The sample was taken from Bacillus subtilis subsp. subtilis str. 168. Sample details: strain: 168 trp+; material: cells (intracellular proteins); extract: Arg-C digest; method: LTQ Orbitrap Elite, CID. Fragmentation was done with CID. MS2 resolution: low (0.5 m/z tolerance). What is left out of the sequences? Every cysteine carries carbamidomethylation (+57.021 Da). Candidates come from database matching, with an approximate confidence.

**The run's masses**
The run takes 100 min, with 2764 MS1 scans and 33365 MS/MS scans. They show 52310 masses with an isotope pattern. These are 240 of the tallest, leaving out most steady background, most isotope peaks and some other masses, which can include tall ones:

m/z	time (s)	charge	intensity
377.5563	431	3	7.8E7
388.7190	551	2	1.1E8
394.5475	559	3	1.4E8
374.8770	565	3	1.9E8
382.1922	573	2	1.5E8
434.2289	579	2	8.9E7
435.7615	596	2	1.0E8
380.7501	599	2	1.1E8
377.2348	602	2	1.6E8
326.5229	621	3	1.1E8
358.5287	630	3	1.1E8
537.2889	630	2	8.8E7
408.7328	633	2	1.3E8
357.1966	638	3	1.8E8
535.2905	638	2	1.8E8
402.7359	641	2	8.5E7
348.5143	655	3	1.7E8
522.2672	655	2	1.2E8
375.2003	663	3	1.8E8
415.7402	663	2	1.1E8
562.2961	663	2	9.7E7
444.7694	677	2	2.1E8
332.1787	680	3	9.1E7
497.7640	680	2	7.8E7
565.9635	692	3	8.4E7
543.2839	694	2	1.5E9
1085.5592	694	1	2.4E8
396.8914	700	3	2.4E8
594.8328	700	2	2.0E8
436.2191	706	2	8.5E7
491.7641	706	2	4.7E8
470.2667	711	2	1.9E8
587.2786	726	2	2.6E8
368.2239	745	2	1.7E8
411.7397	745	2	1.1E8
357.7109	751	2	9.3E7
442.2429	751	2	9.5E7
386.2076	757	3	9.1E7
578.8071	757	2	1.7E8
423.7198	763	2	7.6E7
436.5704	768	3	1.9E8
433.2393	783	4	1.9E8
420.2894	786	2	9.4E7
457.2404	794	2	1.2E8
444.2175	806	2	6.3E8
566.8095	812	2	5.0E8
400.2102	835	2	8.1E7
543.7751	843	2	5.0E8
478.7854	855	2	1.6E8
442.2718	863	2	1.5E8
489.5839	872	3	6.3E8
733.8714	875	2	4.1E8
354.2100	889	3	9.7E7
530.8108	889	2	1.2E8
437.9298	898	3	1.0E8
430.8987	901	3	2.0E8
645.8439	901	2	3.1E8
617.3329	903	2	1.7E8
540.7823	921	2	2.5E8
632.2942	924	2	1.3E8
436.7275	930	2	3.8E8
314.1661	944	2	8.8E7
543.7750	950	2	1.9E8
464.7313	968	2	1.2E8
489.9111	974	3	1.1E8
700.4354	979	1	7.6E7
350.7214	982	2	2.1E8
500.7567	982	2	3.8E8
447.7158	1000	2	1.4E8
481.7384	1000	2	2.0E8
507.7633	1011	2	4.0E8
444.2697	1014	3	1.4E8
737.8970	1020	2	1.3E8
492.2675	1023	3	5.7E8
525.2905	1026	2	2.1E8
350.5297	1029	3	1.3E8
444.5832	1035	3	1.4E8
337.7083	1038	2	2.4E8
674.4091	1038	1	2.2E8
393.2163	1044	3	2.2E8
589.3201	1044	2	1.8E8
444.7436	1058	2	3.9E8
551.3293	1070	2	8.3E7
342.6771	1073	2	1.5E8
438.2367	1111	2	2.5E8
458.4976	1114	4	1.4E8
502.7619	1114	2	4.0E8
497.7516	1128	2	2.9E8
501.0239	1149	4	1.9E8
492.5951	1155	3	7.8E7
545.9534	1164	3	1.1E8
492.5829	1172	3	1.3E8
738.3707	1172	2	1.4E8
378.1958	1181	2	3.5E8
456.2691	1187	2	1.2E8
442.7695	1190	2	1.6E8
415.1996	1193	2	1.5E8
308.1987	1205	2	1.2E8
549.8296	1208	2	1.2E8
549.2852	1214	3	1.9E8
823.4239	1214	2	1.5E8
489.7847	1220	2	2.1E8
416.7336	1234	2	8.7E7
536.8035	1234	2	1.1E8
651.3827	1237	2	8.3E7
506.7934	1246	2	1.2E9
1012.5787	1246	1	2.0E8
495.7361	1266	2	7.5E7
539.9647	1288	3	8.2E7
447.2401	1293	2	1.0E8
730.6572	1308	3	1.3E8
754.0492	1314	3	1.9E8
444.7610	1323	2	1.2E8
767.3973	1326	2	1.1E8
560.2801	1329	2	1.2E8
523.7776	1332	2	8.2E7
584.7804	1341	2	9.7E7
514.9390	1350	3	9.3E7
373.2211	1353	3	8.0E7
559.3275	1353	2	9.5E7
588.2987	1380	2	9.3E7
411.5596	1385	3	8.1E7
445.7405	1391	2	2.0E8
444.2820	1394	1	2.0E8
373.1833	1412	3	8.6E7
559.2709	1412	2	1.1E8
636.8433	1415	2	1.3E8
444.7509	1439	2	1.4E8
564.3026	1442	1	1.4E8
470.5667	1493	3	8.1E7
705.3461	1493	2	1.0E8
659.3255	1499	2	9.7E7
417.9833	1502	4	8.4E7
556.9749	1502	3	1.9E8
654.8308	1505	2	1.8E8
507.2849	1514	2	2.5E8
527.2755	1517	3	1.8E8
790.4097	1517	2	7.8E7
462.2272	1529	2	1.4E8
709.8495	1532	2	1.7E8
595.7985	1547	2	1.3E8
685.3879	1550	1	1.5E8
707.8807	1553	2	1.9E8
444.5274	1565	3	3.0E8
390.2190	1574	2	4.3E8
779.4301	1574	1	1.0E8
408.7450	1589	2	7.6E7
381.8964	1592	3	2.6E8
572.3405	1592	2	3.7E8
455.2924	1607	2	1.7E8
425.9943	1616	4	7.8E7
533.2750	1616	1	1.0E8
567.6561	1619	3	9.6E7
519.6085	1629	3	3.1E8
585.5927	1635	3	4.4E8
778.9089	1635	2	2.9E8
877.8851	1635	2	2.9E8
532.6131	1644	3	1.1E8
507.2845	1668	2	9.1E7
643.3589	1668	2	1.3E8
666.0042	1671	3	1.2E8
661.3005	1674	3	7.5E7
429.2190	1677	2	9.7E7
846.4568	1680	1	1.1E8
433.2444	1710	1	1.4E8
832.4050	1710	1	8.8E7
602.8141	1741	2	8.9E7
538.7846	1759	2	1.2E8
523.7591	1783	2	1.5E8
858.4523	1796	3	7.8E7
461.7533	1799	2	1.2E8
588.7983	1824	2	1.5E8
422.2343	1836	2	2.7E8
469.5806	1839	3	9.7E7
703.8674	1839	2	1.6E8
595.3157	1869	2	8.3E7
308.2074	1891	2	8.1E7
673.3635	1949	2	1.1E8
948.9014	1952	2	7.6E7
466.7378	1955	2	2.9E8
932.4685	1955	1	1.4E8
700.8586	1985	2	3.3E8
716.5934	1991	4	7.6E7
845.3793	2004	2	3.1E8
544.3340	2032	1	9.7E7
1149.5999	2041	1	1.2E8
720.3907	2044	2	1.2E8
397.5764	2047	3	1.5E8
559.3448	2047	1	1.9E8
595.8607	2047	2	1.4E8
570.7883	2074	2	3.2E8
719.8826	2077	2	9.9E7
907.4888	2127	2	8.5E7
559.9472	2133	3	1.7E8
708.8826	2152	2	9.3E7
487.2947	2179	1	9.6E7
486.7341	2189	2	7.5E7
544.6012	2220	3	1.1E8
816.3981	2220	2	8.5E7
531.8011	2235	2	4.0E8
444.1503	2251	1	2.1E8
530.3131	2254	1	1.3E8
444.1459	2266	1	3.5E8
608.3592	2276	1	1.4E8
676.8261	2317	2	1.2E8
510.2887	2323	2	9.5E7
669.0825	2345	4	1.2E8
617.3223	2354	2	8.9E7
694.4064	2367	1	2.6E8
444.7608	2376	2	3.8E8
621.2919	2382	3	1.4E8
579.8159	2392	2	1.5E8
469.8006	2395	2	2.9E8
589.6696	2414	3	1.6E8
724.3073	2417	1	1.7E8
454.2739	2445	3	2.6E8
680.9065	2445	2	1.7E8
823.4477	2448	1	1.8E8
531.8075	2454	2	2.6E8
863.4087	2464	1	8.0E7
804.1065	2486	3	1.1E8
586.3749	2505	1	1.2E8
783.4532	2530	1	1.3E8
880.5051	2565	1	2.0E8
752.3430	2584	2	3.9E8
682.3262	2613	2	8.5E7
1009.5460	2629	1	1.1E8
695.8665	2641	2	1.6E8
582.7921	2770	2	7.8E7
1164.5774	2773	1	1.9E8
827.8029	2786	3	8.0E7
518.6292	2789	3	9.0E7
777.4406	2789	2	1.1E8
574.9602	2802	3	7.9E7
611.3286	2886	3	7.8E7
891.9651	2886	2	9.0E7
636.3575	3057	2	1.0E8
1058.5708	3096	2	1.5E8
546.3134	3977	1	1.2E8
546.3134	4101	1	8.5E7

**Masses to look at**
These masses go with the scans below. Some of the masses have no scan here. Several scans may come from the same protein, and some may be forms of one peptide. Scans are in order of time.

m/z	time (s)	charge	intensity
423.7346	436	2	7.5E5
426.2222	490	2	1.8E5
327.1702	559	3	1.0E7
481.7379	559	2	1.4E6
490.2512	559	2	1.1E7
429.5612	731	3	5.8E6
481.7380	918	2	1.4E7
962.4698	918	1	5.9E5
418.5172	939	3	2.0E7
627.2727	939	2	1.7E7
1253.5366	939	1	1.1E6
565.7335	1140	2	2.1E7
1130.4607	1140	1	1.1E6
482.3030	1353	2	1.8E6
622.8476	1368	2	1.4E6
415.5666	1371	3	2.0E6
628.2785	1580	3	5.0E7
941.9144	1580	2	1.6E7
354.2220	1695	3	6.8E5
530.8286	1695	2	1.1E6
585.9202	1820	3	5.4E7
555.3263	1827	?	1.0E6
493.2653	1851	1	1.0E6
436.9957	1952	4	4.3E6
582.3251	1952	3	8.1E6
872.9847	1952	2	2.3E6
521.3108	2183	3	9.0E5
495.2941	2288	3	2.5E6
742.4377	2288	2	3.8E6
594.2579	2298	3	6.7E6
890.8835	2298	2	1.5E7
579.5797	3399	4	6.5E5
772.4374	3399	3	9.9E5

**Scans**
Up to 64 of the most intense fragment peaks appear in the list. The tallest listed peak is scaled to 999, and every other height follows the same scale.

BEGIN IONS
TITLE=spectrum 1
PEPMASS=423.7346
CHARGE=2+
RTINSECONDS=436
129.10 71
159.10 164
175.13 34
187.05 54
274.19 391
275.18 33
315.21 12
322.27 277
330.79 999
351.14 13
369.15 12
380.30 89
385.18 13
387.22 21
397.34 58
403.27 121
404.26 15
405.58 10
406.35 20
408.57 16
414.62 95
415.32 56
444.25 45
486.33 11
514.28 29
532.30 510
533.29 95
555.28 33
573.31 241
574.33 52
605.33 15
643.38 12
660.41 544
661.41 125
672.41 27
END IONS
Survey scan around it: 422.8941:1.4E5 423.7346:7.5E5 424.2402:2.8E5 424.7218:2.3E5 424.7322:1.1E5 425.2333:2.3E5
Explained peaks: y1 +R = 175.13, y2 +V = 274.19, y3 +E = 403.27, y4 +E = 532.30, y5 +K = 660.41, y5++ = 330.79, y6++ +V = 380.30, b2 +SV = 187.05, b3 +K = 315.21, b4 +E = 444.25, b5 +E = 573.31, b6 +V = 672.41, y4-H2O = 514.28, b5-H2O = 555.28, a2 = 159.10, p-H2O++ = 414.62, y3 M+1 = 404.26, y4 M+1 = 533.29, b5 M+1 = 574.33, y5 M+1 = 661.41
Candidates:
1) SVKEEVR - 99%
From: Large ribosomal subunit protein bL31 (rpmE, Q03223)

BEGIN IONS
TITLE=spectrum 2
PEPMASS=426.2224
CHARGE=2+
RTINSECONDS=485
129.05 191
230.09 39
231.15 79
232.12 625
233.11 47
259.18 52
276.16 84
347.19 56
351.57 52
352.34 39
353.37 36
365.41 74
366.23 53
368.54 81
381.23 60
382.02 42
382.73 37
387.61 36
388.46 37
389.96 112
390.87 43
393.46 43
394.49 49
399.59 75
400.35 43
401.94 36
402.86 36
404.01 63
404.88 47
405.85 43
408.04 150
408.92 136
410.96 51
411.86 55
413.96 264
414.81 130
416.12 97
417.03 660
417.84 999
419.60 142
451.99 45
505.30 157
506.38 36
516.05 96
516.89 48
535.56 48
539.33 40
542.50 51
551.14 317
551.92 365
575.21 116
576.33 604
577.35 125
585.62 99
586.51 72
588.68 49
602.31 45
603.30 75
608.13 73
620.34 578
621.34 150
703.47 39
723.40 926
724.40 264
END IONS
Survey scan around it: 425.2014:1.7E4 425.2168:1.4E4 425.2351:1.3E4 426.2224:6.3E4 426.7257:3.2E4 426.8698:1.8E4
Explained peaks: y2 +GR = 232.12, y6 = 576.33, y7 +F = 723.40, b2 +KF = 276.16, b6 = 620.34, b2-NH3 = 259.18, b6-H2O = 602.31, b6-NH3 = 603.30, y5 or b5 = 505.30, p-H2O++ = 417.03, y6 M+1 = 577.35, b6 M+1 = 621.34, y7 M+1 = 724.40
Candidates:
1) KFASADGR - 99%
From: Large ribosomal subunit protein bL31 (rpmE, Q03223)

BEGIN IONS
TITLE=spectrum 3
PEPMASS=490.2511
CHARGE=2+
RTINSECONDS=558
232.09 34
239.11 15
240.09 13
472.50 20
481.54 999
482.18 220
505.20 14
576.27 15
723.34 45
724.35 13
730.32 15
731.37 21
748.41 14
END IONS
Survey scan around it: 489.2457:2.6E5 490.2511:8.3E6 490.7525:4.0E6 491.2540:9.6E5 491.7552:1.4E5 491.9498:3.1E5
Relative to scan 2, this peptide measures about 128.06 Da heavier. Shared peaks include scan 2's y2 and y7. Shifted by that mass: that scan's b6 to 748.41 (b7 here).
Explained peaks: y2 +GR = 232.09, y7 = 723.34, b7 = 748.41, b2-H2O = 239.11, b7-H2O = 730.32, b7-NH3 = 731.37, p-H2O++ = 481.54, p-NH3++ = 482.18, y7 M+1 = 724.35
Candidates:
1) QKFASADGR - 99%
From: Large ribosomal subunit protein bL31 (rpmE, Q03223)

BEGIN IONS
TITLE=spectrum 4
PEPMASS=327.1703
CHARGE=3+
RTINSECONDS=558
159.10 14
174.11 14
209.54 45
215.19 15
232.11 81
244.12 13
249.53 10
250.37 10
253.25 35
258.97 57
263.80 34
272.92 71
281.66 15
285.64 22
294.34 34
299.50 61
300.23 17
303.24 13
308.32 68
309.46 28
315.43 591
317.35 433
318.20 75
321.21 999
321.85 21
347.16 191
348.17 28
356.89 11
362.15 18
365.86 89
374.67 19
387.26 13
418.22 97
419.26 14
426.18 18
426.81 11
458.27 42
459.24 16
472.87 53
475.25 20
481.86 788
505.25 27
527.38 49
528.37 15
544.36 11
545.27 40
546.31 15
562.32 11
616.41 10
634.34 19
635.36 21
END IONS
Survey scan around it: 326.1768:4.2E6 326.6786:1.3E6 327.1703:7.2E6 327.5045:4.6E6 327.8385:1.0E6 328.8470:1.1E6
Explained peaks: y2 +GR = 232.11, y3 +D = 347.16, y4 +A = 418.22, y4++ = 209.54, y5 +S = 505.25, y5++ = 253.25, b6++ = 317.35, b4-NH3 = 458.27, b7-H2O++ = 365.86, p-H2O+++ = 321.21, y4 M+1 = 419.26, b4-NH3 M+1 = 459.24
Candidates:
1) QKFASADGR - 99%
From: Large ribosomal subunit protein bL31 (rpmE, Q03223)

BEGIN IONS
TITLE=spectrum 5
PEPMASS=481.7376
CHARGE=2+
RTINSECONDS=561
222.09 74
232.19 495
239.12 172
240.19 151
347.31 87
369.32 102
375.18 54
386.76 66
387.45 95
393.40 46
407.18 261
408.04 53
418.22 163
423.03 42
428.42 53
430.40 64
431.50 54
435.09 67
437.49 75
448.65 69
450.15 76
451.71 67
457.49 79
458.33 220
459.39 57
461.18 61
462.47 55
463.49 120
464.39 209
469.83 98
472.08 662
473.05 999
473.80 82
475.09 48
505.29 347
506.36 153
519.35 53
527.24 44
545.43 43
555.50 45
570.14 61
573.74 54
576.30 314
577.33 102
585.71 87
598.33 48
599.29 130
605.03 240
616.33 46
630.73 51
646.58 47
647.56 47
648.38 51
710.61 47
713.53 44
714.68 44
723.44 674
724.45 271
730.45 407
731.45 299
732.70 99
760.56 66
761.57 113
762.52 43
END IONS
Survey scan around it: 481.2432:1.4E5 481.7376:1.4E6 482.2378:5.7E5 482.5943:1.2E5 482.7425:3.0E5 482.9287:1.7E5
Relative to scan 4, the neutral mass is about 17.03 Da lighter. Shared peaks include that scan's y2, y3, y4 and y5.
Explained peaks: y2 +GR = 232.19, y3 +D = 347.31, y4 +A = 418.22, y5 +S = 505.29, y6 +A = 576.30, y7 +F = 723.44, b2 +(pyro)-QK = 240.19, b4 +FA = 458.33, b5 +S = 545.43, b6 +A = 616.33, b2-H2O = 222.09, b3-H2O = 369.32, b5-H2O = 527.24, b6-H2O = 598.33, b6-NH3 = 599.29, p-H2O++ = 473.05, b4 M+1 = 459.39, y5 M+1 = 506.36, y6 M+1 = 577.33, y7 M+1 = 724.45
Candidates:
1) (pyro)-QKFASADGR - 99%
From: Large ribosomal subunit protein bL31 (rpmE, Q03223)

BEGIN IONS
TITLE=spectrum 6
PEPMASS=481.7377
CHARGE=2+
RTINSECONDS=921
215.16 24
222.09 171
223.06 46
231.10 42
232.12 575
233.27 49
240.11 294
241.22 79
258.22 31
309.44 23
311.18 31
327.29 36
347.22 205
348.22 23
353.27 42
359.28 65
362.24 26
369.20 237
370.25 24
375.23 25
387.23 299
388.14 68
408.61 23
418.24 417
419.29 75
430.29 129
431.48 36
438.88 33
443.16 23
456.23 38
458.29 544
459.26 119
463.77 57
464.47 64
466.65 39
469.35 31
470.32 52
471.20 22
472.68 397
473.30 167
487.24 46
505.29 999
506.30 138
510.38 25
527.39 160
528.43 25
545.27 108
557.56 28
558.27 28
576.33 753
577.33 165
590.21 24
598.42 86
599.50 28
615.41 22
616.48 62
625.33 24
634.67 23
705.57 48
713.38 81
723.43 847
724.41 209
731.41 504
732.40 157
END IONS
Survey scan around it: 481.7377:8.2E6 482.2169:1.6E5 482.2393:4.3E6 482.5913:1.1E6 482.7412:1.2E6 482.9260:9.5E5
The same precursor as scan 5, but 6 min later. Recurring here: scan 5's b5, b6, y2, y3, y4, y5, y6 and y7.
Explained peaks: y2 +GR = 232.12, y3 +D = 347.22, y4 +A = 418.24, y5 +S = 505.29, y6 +A = 576.33, y7 +F = 723.43, b2 +(pyro)-QK = 240.11, b3 +F = 387.23, b4 +A = 458.29, b5 +S = 545.27, b6 +A = 616.48, b7 +D = 731.41, y2-NH3 = 215.16, y5-H2O = 487.24, y6-H2O = 558.27, b2-H2O = 222.09, b3-H2O = 369.20, b5-H2O = 527.39, b6-H2O = 598.42, b7-H2O = 713.38, a3 = 359.28, a4 = 430.29, p-H2O++ = 472.68, b3 M+1 = 388.14, y4 M+1 = 419.29, b4 M+1 = 459.26, y5 M+1 = 506.30, b5-H2O M+1 = 528.43, y6 M+1 = 577.33, b6-H2O M+1 = 599.50, y7 M+1 = 724.41, b7 M+1 = 732.40
Candidates:
1) (pyro)-QKFASADGR - 99%
From: Large ribosomal subunit protein bL31 (rpmE, Q03223)

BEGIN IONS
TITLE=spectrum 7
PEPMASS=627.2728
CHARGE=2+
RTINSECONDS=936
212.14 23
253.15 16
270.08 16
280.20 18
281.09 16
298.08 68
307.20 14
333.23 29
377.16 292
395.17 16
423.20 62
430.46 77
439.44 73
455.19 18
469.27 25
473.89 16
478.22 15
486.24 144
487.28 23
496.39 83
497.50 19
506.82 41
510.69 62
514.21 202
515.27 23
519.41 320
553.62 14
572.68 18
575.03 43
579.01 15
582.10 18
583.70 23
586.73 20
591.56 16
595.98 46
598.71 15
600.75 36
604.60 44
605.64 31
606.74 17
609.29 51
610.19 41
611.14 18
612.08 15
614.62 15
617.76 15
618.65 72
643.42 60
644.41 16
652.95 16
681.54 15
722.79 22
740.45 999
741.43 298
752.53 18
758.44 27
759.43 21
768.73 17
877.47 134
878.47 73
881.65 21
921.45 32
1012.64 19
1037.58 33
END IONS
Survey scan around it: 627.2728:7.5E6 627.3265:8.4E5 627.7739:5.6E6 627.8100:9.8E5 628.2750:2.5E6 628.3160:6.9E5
Explained peaks: y3 +TGR = 333.23, y4 +Y = 496.39, y5 +F = 643.42, y6 +P = 740.45, y7 +H = 877.47, y7++ = 439.44, y8 +C = 1037.58, y8++ = 519.41, b3 +SEC = 377.16, b4 +H = 514.21, b6 +PF = 758.44, b7 +Y = 921.45, a4 = 486.24, y4 M+1 = 497.50, b4 M+1 = 515.27, y5 M+1 = 644.41, y6 M+1 = 741.43, y7 M+1 = 878.47
Candidates:
1) SECHPFYTGR - 99%
From: Large ribosomal subunit protein bL31 (rpmE, Q03223)

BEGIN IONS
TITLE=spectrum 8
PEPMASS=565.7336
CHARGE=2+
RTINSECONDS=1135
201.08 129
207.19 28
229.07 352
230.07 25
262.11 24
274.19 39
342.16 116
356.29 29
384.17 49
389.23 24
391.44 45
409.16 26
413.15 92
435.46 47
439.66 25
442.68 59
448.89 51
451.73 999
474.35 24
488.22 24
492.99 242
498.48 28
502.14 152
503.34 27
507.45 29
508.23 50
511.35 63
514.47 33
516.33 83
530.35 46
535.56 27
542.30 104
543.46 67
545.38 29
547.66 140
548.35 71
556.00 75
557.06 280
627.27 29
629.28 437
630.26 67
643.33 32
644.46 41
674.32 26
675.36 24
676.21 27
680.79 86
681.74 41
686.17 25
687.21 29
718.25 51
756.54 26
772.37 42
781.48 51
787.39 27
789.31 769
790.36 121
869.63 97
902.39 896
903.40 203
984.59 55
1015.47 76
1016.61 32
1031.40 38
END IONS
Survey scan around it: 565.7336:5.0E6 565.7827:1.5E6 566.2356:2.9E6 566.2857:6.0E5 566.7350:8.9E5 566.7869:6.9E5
Explained peaks: y3 +CHP = 413.15, y4 +E = 542.30, y5 +S = 629.28, y6 +C = 789.31, y7 +I = 902.39, y7++ = 451.73, y8 +E = 1031.40, y8++ = 516.33, b2 +VE = 229.07, b3 +I = 342.16, b4 +C = 502.14, b6 +SE = 718.25, b8 +CH = 1015.47, a2 = 201.08, p-H2O++ = 557.06, b4 M+1 = 503.34, y5 M+1 = 630.26, y6 M+1 = 790.36, y7 M+1 = 903.40, b8 M+1 = 1016.61
Candidates:
1) VEICSECHP - 99%
From: Large ribosomal subunit protein bL31 (rpmE, Q03223)

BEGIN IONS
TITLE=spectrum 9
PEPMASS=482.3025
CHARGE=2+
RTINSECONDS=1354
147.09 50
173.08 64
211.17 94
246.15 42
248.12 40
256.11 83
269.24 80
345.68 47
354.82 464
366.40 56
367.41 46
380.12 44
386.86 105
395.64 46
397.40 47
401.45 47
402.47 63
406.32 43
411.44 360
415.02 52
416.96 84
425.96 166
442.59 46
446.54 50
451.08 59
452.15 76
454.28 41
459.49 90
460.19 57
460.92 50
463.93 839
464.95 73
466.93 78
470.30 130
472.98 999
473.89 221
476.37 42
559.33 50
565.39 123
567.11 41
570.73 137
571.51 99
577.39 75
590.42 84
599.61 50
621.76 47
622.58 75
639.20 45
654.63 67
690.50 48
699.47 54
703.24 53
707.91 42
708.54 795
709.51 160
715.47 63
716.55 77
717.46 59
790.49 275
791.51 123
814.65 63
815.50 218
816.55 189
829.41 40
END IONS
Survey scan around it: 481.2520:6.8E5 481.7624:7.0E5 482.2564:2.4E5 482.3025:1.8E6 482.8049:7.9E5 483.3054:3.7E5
Explained peaks: none
Candidates: no confident match

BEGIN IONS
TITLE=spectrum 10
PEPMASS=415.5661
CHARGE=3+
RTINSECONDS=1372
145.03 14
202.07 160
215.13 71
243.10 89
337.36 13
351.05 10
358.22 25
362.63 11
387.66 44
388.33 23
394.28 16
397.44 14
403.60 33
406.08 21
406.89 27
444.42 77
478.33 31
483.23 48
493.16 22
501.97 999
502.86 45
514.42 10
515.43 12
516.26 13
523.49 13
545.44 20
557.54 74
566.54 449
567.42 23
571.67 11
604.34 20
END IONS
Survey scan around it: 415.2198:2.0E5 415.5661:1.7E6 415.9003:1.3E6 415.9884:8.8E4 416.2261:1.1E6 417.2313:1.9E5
Explained peaks: y4 = 545.44, y7++ +ITK = 444.42, y8++ +D = 501.97, y9++ +E = 566.54, b2 +IE = 243.10, b3 +D = 358.22, a2 = 215.13
Candidates:
1) IEDITKEQLR - 99%
From: Large ribosomal subunit protein bL19 (rplS, O31742)

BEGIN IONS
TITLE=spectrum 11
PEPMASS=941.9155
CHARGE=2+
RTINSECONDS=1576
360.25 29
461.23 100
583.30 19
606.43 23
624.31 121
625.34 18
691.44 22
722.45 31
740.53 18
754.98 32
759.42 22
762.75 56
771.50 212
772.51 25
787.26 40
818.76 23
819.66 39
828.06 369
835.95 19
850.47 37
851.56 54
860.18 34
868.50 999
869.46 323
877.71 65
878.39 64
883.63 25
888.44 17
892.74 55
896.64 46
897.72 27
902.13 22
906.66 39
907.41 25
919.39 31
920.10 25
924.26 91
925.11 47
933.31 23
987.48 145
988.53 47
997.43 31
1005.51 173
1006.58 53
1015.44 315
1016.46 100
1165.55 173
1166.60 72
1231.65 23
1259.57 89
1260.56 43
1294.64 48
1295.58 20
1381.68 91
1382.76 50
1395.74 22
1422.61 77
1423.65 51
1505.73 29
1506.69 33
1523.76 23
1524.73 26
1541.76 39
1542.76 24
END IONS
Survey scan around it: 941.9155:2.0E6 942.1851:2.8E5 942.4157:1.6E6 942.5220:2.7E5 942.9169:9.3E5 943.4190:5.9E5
Against scan 8, this peptide measures about 752.36 Da heavier. The peaks in common include that scan's b8. Moved by the same mass, divided by the ion's charge: scan 8's y3 to 1165.55 (y9 here), y4 to 1294.64 (y10 here), y5 to 1381.68 (y11 here), y6 to 1541.76 (y12 here), y7++ to 828.06 (y13++ here).
Explained peaks: y3 +GRQ = 360.25, y4 +T = 461.23, y5 +Y = 624.31, y7 +PF = 868.50, y8 +H = 1005.51, y9 +C = 1165.55, y10 +E = 1294.64, y11 +S = 1381.68, y11++ = 691.44, y12 +C = 1541.76, y13++ +I = 828.06, b7 = 878.39, b8 +H = 1015.44, b10 +PF = 1259.57, b11 +Y = 1422.61, b12 +T = 1523.76, y5-H2O = 606.43, y12-NH3 = 1524.73, b8-H2O = 997.43, b12-H2O = 1505.73, a10 = 1231.65, y6 or y12++ = 771.50, y8-H2O or a8 = 987.48, y5 M+1 = 625.34, y7 M+1 = 869.46, y8 M+1 = 1006.58, b8 M+1 = 1016.46, y9 M+1 = 1166.60, b10 M+1 = 1260.56, y10 M+1 = 1295.58, y11 M+1 = 1382.76, b11 M+1 = 1423.65, y12 M+1 = 1542.76
Candidates:
1) VEICSECHPFYTGRQ - 99%
From: Large ribosomal subunit protein bL31 (rpmE, Q03223)

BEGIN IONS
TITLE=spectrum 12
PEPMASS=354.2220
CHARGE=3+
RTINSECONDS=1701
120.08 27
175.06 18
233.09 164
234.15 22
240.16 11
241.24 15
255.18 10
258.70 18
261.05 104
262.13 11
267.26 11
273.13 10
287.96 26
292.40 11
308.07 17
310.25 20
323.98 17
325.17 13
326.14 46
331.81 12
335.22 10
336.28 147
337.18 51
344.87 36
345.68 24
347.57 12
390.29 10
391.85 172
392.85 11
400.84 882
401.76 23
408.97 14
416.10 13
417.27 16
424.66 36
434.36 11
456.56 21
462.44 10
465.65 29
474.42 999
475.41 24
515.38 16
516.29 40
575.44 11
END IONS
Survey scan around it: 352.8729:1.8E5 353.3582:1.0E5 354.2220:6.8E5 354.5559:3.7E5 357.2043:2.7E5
Explained peaks: y6++ = 336.28, y7++ +E = 400.84, y8++ +F = 474.42, b2 +IF = 261.05, y7-H2O++ = 391.85, a2 = 233.09, Imm-F = 120.08
Candidates:
1) IFEGVVIKR - 98%
From: Large ribosomal subunit protein bL19 (rplS, O31742)

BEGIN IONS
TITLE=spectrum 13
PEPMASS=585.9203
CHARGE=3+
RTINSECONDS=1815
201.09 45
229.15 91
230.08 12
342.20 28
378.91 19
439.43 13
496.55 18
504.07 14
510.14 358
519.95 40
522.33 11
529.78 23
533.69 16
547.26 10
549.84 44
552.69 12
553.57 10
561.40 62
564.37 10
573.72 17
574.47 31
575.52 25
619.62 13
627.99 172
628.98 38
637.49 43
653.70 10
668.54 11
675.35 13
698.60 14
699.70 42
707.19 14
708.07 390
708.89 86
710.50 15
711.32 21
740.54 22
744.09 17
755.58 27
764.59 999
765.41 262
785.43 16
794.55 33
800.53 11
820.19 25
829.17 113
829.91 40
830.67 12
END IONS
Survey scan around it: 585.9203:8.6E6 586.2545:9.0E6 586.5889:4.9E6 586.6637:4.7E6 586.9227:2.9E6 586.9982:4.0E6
Explained peaks: none
Candidates: none found

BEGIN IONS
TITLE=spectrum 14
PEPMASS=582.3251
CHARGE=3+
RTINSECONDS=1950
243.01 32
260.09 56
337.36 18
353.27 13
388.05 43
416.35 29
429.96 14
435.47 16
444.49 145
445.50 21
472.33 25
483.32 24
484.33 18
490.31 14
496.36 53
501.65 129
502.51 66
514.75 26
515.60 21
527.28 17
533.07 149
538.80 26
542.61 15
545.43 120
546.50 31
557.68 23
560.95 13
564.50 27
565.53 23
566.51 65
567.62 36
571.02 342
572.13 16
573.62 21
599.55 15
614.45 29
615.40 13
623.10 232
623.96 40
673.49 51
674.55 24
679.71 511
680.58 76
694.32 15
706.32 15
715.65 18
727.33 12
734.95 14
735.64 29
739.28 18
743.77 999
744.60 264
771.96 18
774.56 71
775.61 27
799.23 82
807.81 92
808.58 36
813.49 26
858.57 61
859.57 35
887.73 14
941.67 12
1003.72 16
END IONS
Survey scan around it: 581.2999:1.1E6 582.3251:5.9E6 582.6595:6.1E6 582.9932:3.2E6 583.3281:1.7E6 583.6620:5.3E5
Against scan 10, this peptide measures about 500.28 Da heavier. Shared peaks include scan 10's y4, y7++ and y9++. Moved by the same mass: that scan's b3 to 858.57 (b7 here).
Explained peaks: y3 +QLR = 416.35, y4 +E = 545.43, y5 +K = 673.49, y6 +T = 774.56, y7++ +I = 444.49, y9++ +ED = 566.51, y10++ +I = 623.10, y11++ +L = 679.71, y12++ +K = 743.77, y13++ +Q = 807.81, b2 +MQ = 260.09, b5 +KLI = 614.45, b7 +ED = 858.57, b4-H2O = 483.32, y8++ or b4 = 501.65, y4 M+1 = 546.50, b5 M+1 = 615.40, y5 M+1 = 674.55, y6 M+1 = 775.61, b7 M+1 = 859.57
Candidates:
1) MQKLIEDITKEQLR - 99%
From: Large ribosomal subunit protein bL19 (rplS, O31742)

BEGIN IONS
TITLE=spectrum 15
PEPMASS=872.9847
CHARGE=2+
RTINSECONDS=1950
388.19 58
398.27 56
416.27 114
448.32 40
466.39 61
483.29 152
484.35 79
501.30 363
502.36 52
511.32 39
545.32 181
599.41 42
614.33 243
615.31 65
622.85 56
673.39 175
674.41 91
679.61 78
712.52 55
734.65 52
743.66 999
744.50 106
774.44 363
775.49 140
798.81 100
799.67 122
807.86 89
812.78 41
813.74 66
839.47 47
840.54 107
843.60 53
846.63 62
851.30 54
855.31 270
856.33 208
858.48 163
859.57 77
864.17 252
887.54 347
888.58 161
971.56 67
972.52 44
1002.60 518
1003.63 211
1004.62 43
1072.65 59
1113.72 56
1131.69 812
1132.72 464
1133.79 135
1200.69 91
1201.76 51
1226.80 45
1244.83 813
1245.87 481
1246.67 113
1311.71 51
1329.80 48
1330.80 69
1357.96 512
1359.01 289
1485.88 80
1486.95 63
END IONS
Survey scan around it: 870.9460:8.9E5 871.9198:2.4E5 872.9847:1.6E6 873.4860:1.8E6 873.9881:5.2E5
Same neutral mass as scan 14, in a different charge state and at about the same time. The peaks in common include scan 14's b7, y3, y4, y5, y6, y10++, y11++ and y12++.
Explained peaks: y3 +QLR = 416.27, y4 +E = 545.32, y5 +K = 673.39, y6 +T = 774.44, y7 +I = 887.54, y8 +D = 1002.60, y9 +E = 1131.69, y10 +I = 1244.83, y10++ = 622.85, y11 +L = 1357.96, y11++ = 679.61, y12 +K = 1485.88, y12++ = 743.66, b3 +MQK = 388.19, b4 +L = 501.30, b5 +I = 614.33, b7 +ED = 858.48, b8 +I = 971.56, b9 +T = 1072.65, b10 +K = 1200.69, b11 +E = 1329.80, y3-H2O = 398.27, y9-H2O = 1113.72, y10-H2O = 1226.80, b4-H2O = 483.29, b7-H2O = 840.54, b11-H2O = 1311.71, p-H2O++ = 864.17, b4 M+1 = 502.36, b5 M+1 = 615.31, y5 M+1 = 674.41, y6 M+1 = 775.49, b7 M+1 = 859.57, y7 M+1 = 888.58, b8 M+1 = 972.52, y8 M+1 = 1003.63, y9 M+1 = 1132.72, b10 M+1 = 1201.76, y10 M+1 = 1245.87, y11 M+1 = 1359.01, y12 M+1 = 1486.95
Candidates:
1) MQKLIEDITKEQLR - 99%
From: Large ribosomal subunit protein bL19 (rplS, O31742)

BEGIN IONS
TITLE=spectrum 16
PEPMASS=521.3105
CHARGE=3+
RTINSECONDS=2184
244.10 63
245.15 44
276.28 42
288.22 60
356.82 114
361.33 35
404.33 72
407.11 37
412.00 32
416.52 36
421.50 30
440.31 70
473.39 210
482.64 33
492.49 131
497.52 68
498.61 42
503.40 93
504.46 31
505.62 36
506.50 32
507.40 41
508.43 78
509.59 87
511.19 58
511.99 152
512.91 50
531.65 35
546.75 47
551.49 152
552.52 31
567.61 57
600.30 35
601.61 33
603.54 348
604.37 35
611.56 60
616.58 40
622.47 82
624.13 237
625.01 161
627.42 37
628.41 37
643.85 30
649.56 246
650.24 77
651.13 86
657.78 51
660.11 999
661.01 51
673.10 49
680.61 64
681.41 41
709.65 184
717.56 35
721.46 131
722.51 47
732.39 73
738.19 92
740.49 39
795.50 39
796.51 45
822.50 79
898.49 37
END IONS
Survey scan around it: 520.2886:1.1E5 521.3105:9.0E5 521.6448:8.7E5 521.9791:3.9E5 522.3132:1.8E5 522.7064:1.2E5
Explained peaks: y3 +TKR = 404.33, y4 +F = 551.49, y6 +GL = 721.46, y7 +T = 822.50, y10++ +NRI = 603.54, y11++ +L = 660.11, y12++ +V = 709.65, y12+++ = 473.39, y13++ +G = 738.19, y13+++ = 492.49, b3 +SGV = 244.10, b6 +LNR = 627.42, b7 +I = 740.49, b9 +TG = 898.49, y11-H2O++ = 651.13, y4 M+1 = 552.52, y6 M+1 = 722.51
Candidates:
1) SGVLNRITGLFTKR - 99%
From: Acetolactate synthase small subunit (ilvH, P37252)

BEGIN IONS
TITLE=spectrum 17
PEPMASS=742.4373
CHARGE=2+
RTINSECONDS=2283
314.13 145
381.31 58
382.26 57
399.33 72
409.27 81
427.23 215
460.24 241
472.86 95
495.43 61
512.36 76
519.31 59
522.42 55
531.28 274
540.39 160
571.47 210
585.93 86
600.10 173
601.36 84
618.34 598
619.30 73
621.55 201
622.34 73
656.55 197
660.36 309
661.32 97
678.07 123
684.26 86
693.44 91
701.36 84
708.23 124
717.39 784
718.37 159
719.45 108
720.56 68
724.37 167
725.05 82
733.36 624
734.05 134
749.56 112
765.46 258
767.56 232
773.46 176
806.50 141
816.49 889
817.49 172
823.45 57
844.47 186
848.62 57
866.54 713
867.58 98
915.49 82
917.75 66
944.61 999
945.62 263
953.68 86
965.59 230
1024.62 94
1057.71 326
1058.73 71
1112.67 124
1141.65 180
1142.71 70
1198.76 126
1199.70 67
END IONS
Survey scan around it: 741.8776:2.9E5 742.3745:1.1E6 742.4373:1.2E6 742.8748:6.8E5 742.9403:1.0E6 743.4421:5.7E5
Explained peaks: y4 = 460.24, y5 +A = 531.28, y6 +S = 618.34, y7 +V = 717.39, y8 +V = 816.49, y9 +K = 944.61, y9++ = 472.86, y10 +I = 1057.71, y11++ +L = 585.93, y12++ +A = 621.55, y13++ +L = 678.07, b3 +ELA = 314.13, b4 +L = 427.23, b5 +I = 540.39, b7 +KV = 767.56, b8 +V = 866.54, b9 +S = 953.68, b10 +A = 1024.62, y6-NH3 = 601.36, b4-H2O = 409.27, b5-H2O = 522.42, b7-H2O = 749.56, b8-H2O = 848.62, a4 = 399.33, a5 = 512.36, p-H2O++ = 733.36, y6 M+1 = 619.30, y7 M+1 = 718.37, y8 M+1 = 817.49, b8 M+1 = 867.58, y9 M+1 = 945.62, y10 M+1 = 1058.73
Candidates:
1) ELALIKVVSAPSTR - 99%
From: Acetolactate synthase small subunit (ilvH, P37252)

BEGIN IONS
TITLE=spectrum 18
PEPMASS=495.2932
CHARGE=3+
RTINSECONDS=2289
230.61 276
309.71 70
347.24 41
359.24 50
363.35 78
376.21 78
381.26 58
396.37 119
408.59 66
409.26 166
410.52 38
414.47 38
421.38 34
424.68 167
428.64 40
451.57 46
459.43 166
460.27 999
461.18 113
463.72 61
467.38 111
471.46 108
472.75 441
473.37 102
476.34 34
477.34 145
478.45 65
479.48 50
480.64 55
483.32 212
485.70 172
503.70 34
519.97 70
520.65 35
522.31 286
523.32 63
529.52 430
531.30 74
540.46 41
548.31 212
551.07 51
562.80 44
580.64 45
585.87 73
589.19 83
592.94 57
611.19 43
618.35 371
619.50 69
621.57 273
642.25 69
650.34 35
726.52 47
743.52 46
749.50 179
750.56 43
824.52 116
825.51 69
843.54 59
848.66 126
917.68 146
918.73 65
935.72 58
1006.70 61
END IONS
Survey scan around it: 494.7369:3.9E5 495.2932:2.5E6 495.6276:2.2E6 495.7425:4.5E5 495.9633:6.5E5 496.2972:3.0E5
Same neutral mass as scan 17, in a different charge state and at about the same time. The peaks in common include scan 17's b5, y4, y5, y6, y9++, y11++ and y12++.
Explained peaks: y3 +STR = 363.35, y4 +P = 460.27, y4++ = 230.61, y5 +A = 531.30, y6 +S = 618.35, y7++ +V = 359.24, y9++ +KV = 472.75, y10++ +I = 529.52, y11++ +L = 585.87, y12++ +A = 621.57, b5 = 540.46, b9++ = 477.34, b5-H2O = 522.31, b7-H2O = 749.50, b8-H2O++ = 424.68, y4 M+1 = 461.18, b5-H2O M+1 = 523.32, y6 M+1 = 619.50, b7-H2O M+1 = 750.56
Candidates:
1) ELALIKVVSAPSTR - 99%
From: Acetolactate synthase small subunit (ilvH, P37252)

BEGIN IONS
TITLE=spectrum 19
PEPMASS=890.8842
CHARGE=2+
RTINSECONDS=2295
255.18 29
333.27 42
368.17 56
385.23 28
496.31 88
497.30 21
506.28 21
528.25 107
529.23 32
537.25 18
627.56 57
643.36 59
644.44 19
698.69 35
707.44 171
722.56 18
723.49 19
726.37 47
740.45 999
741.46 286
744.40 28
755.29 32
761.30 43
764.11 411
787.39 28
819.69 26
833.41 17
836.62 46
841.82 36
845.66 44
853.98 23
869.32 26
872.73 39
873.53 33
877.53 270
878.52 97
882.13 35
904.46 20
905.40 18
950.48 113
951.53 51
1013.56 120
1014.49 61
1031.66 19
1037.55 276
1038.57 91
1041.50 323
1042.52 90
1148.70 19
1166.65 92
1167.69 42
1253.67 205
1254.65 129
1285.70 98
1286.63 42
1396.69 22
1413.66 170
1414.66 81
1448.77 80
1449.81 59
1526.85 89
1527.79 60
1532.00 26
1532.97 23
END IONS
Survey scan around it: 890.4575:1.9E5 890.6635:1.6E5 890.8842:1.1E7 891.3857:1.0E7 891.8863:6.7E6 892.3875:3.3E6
Compared with scan 7, this peptide measures about 527.22 Da heavier. Shared peaks include that scan's y3, y4, y5, y6, y7 and y8. Moved by the same mass: scan 7's b3 to 904.46 (b7 here), b4 to 1041.50 (b8 here), b6 to 1285.70 (b10 here), b7 to 1448.77 (b11 here).
Explained peaks: y3 +TGR = 333.27, y4 +Y = 496.31, y5 +F = 643.36, y6 +P = 740.45, y7 +H = 877.53, y8 +C = 1037.55, y9 +E = 1166.65, y10 +S = 1253.67, y10++ = 627.56, y11 +C = 1413.66, y11++ = 707.44, y12 +I = 1526.85, y12++ = 764.11, b2 +(+26)-VE = 255.18, b3 +I = 368.17, b4 +C = 528.25, b6 +SE = 744.40, b7 +C = 904.46, b8 +H = 1041.50, b10 +PF = 1285.70, b11 +Y = 1448.77, y11-NH3 = 1396.69, b6-H2O = 726.37, a8 = 1013.56, p-H2O++ = 882.13, y4 M+1 = 497.30, b4 M+1 = 529.23, y5 M+1 = 644.44, y6 M+1 = 741.46, y7 M+1 = 878.52, y8 M+1 = 1038.57, b8 M+1 = 1042.52, y9 M+1 = 1167.69, y10 M+1 = 1254.65, b10 M+1 = 1286.63, y11 M+1 = 1414.66, b11 M+1 = 1449.81, y12 M+1 = 1527.79
Candidates:
1) (+26)-VEICSECHPFYTGR - 85%
From: Large ribosomal subunit protein bL31 (rpmE, Q03223)

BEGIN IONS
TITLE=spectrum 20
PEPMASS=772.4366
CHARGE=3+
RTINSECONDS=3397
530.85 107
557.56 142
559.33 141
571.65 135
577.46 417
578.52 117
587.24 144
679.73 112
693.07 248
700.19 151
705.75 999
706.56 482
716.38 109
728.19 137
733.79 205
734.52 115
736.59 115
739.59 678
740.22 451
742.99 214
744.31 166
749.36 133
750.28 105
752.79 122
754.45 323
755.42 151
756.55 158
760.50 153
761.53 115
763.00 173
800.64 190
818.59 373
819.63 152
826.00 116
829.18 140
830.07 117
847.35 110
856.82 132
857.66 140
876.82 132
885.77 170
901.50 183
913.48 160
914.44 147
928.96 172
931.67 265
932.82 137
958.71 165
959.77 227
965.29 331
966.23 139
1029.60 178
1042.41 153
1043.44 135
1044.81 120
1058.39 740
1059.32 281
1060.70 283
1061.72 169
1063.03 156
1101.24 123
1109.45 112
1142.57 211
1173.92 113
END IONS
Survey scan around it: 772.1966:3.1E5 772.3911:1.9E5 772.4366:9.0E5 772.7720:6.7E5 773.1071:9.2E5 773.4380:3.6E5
Explained peaks: y5 = 577.46, y7 +LK = 818.59, y8 +L = 931.67, y9 +E = 1060.70, y12++ +ALI = 679.73, y13++ +E = 744.31, y17++ = 965.29, y19++ +GE = 1058.39, y20+++ +T = 739.59, b7 = 716.38, b10 +IEA = 1029.60, b13++ +LIE = 693.07, y19+++ or y6 = 705.75, y14++ or y7-H2O = 800.64, y5 M+1 = 578.52, y7 M+1 = 819.63, y8 M+1 = 932.82, y9 M+1 = 1061.72
Candidates:
1) VTGESNKIEALIELLKPYGIK - 99%
From: Acetolactate synthase small subunit (ilvH, P37252)

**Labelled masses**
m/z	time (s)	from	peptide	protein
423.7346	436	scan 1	SVKEEVR	rpmE
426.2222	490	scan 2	KFASADGR	rpmE
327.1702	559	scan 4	QKFASADGR	rpmE
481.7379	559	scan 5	(pyro)-QKFASADGR	rpmE
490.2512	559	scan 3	QKFASADGR	rpmE
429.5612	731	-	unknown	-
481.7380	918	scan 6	(pyro)-QKFASADGR	rpmE
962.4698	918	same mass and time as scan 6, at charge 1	(pyro)-QKFASADGR	rpmE
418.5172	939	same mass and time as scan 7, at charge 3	SECHPFYTGR	rpmE
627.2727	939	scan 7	SECHPFYTGR	rpmE
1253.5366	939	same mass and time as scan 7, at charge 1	SECHPFYTGR	rpmE
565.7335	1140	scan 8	VEICSECHP	rpmE
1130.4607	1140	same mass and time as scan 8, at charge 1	VEICSECHP	rpmE
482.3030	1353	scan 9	unknown	-
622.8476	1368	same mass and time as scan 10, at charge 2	IEDITKEQLR	rplS
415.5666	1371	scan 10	IEDITKEQLR	rplS
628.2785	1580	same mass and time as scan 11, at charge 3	VEICSECHPFYTGRQ	rpmE
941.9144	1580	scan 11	VEICSECHPFYTGRQ	rpmE
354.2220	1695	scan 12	IFEGVVIKR	rplS
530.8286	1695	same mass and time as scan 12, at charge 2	IFEGVVIKR	rplS
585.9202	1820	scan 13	unknown	-
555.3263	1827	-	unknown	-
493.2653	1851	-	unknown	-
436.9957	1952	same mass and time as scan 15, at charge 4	MQKLIEDITKEQLR	rplS
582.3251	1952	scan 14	MQKLIEDITKEQLR	rplS
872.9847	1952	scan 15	MQKLIEDITKEQLR	rplS
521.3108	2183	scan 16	SGVLNRITGLFTKR	ilvH
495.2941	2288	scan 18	ELALIKVVSAPSTR	ilvH
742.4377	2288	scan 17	ELALIKVVSAPSTR	ilvH
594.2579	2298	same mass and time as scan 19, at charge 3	(+26)-VEICSECHPFYTGR	rpmE
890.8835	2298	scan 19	(+26)-VEICSECHPFYTGR	rpmE
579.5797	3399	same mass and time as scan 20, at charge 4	VTGESNKIEALIELLKPYGIK	ilvH
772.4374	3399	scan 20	VTGESNKIEALIELLKPYGIK	ilvH

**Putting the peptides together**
- Scans 1, 2, 3, 4, 5, 6, 7, 8, 11 and 19: 7 peptides of Large ribosomal subunit protein bL31 (rpmE, Q03223). These scans cover residues 26-55 of its 66 residues.
- Scans 10, 12, 14 and 15: 3 peptides of Large ribosomal subunit protein bL19 (rplS, O31742). These scans cover residues 1-14 and 42-50 of its 115 residues.
- Scans 16, 17, 18 and 20: 3 peptides of Acetolactate synthase small subunit (ilvH, P37252). These scans cover residues 13-26, 86-99 and 125-145 of its 172 residues.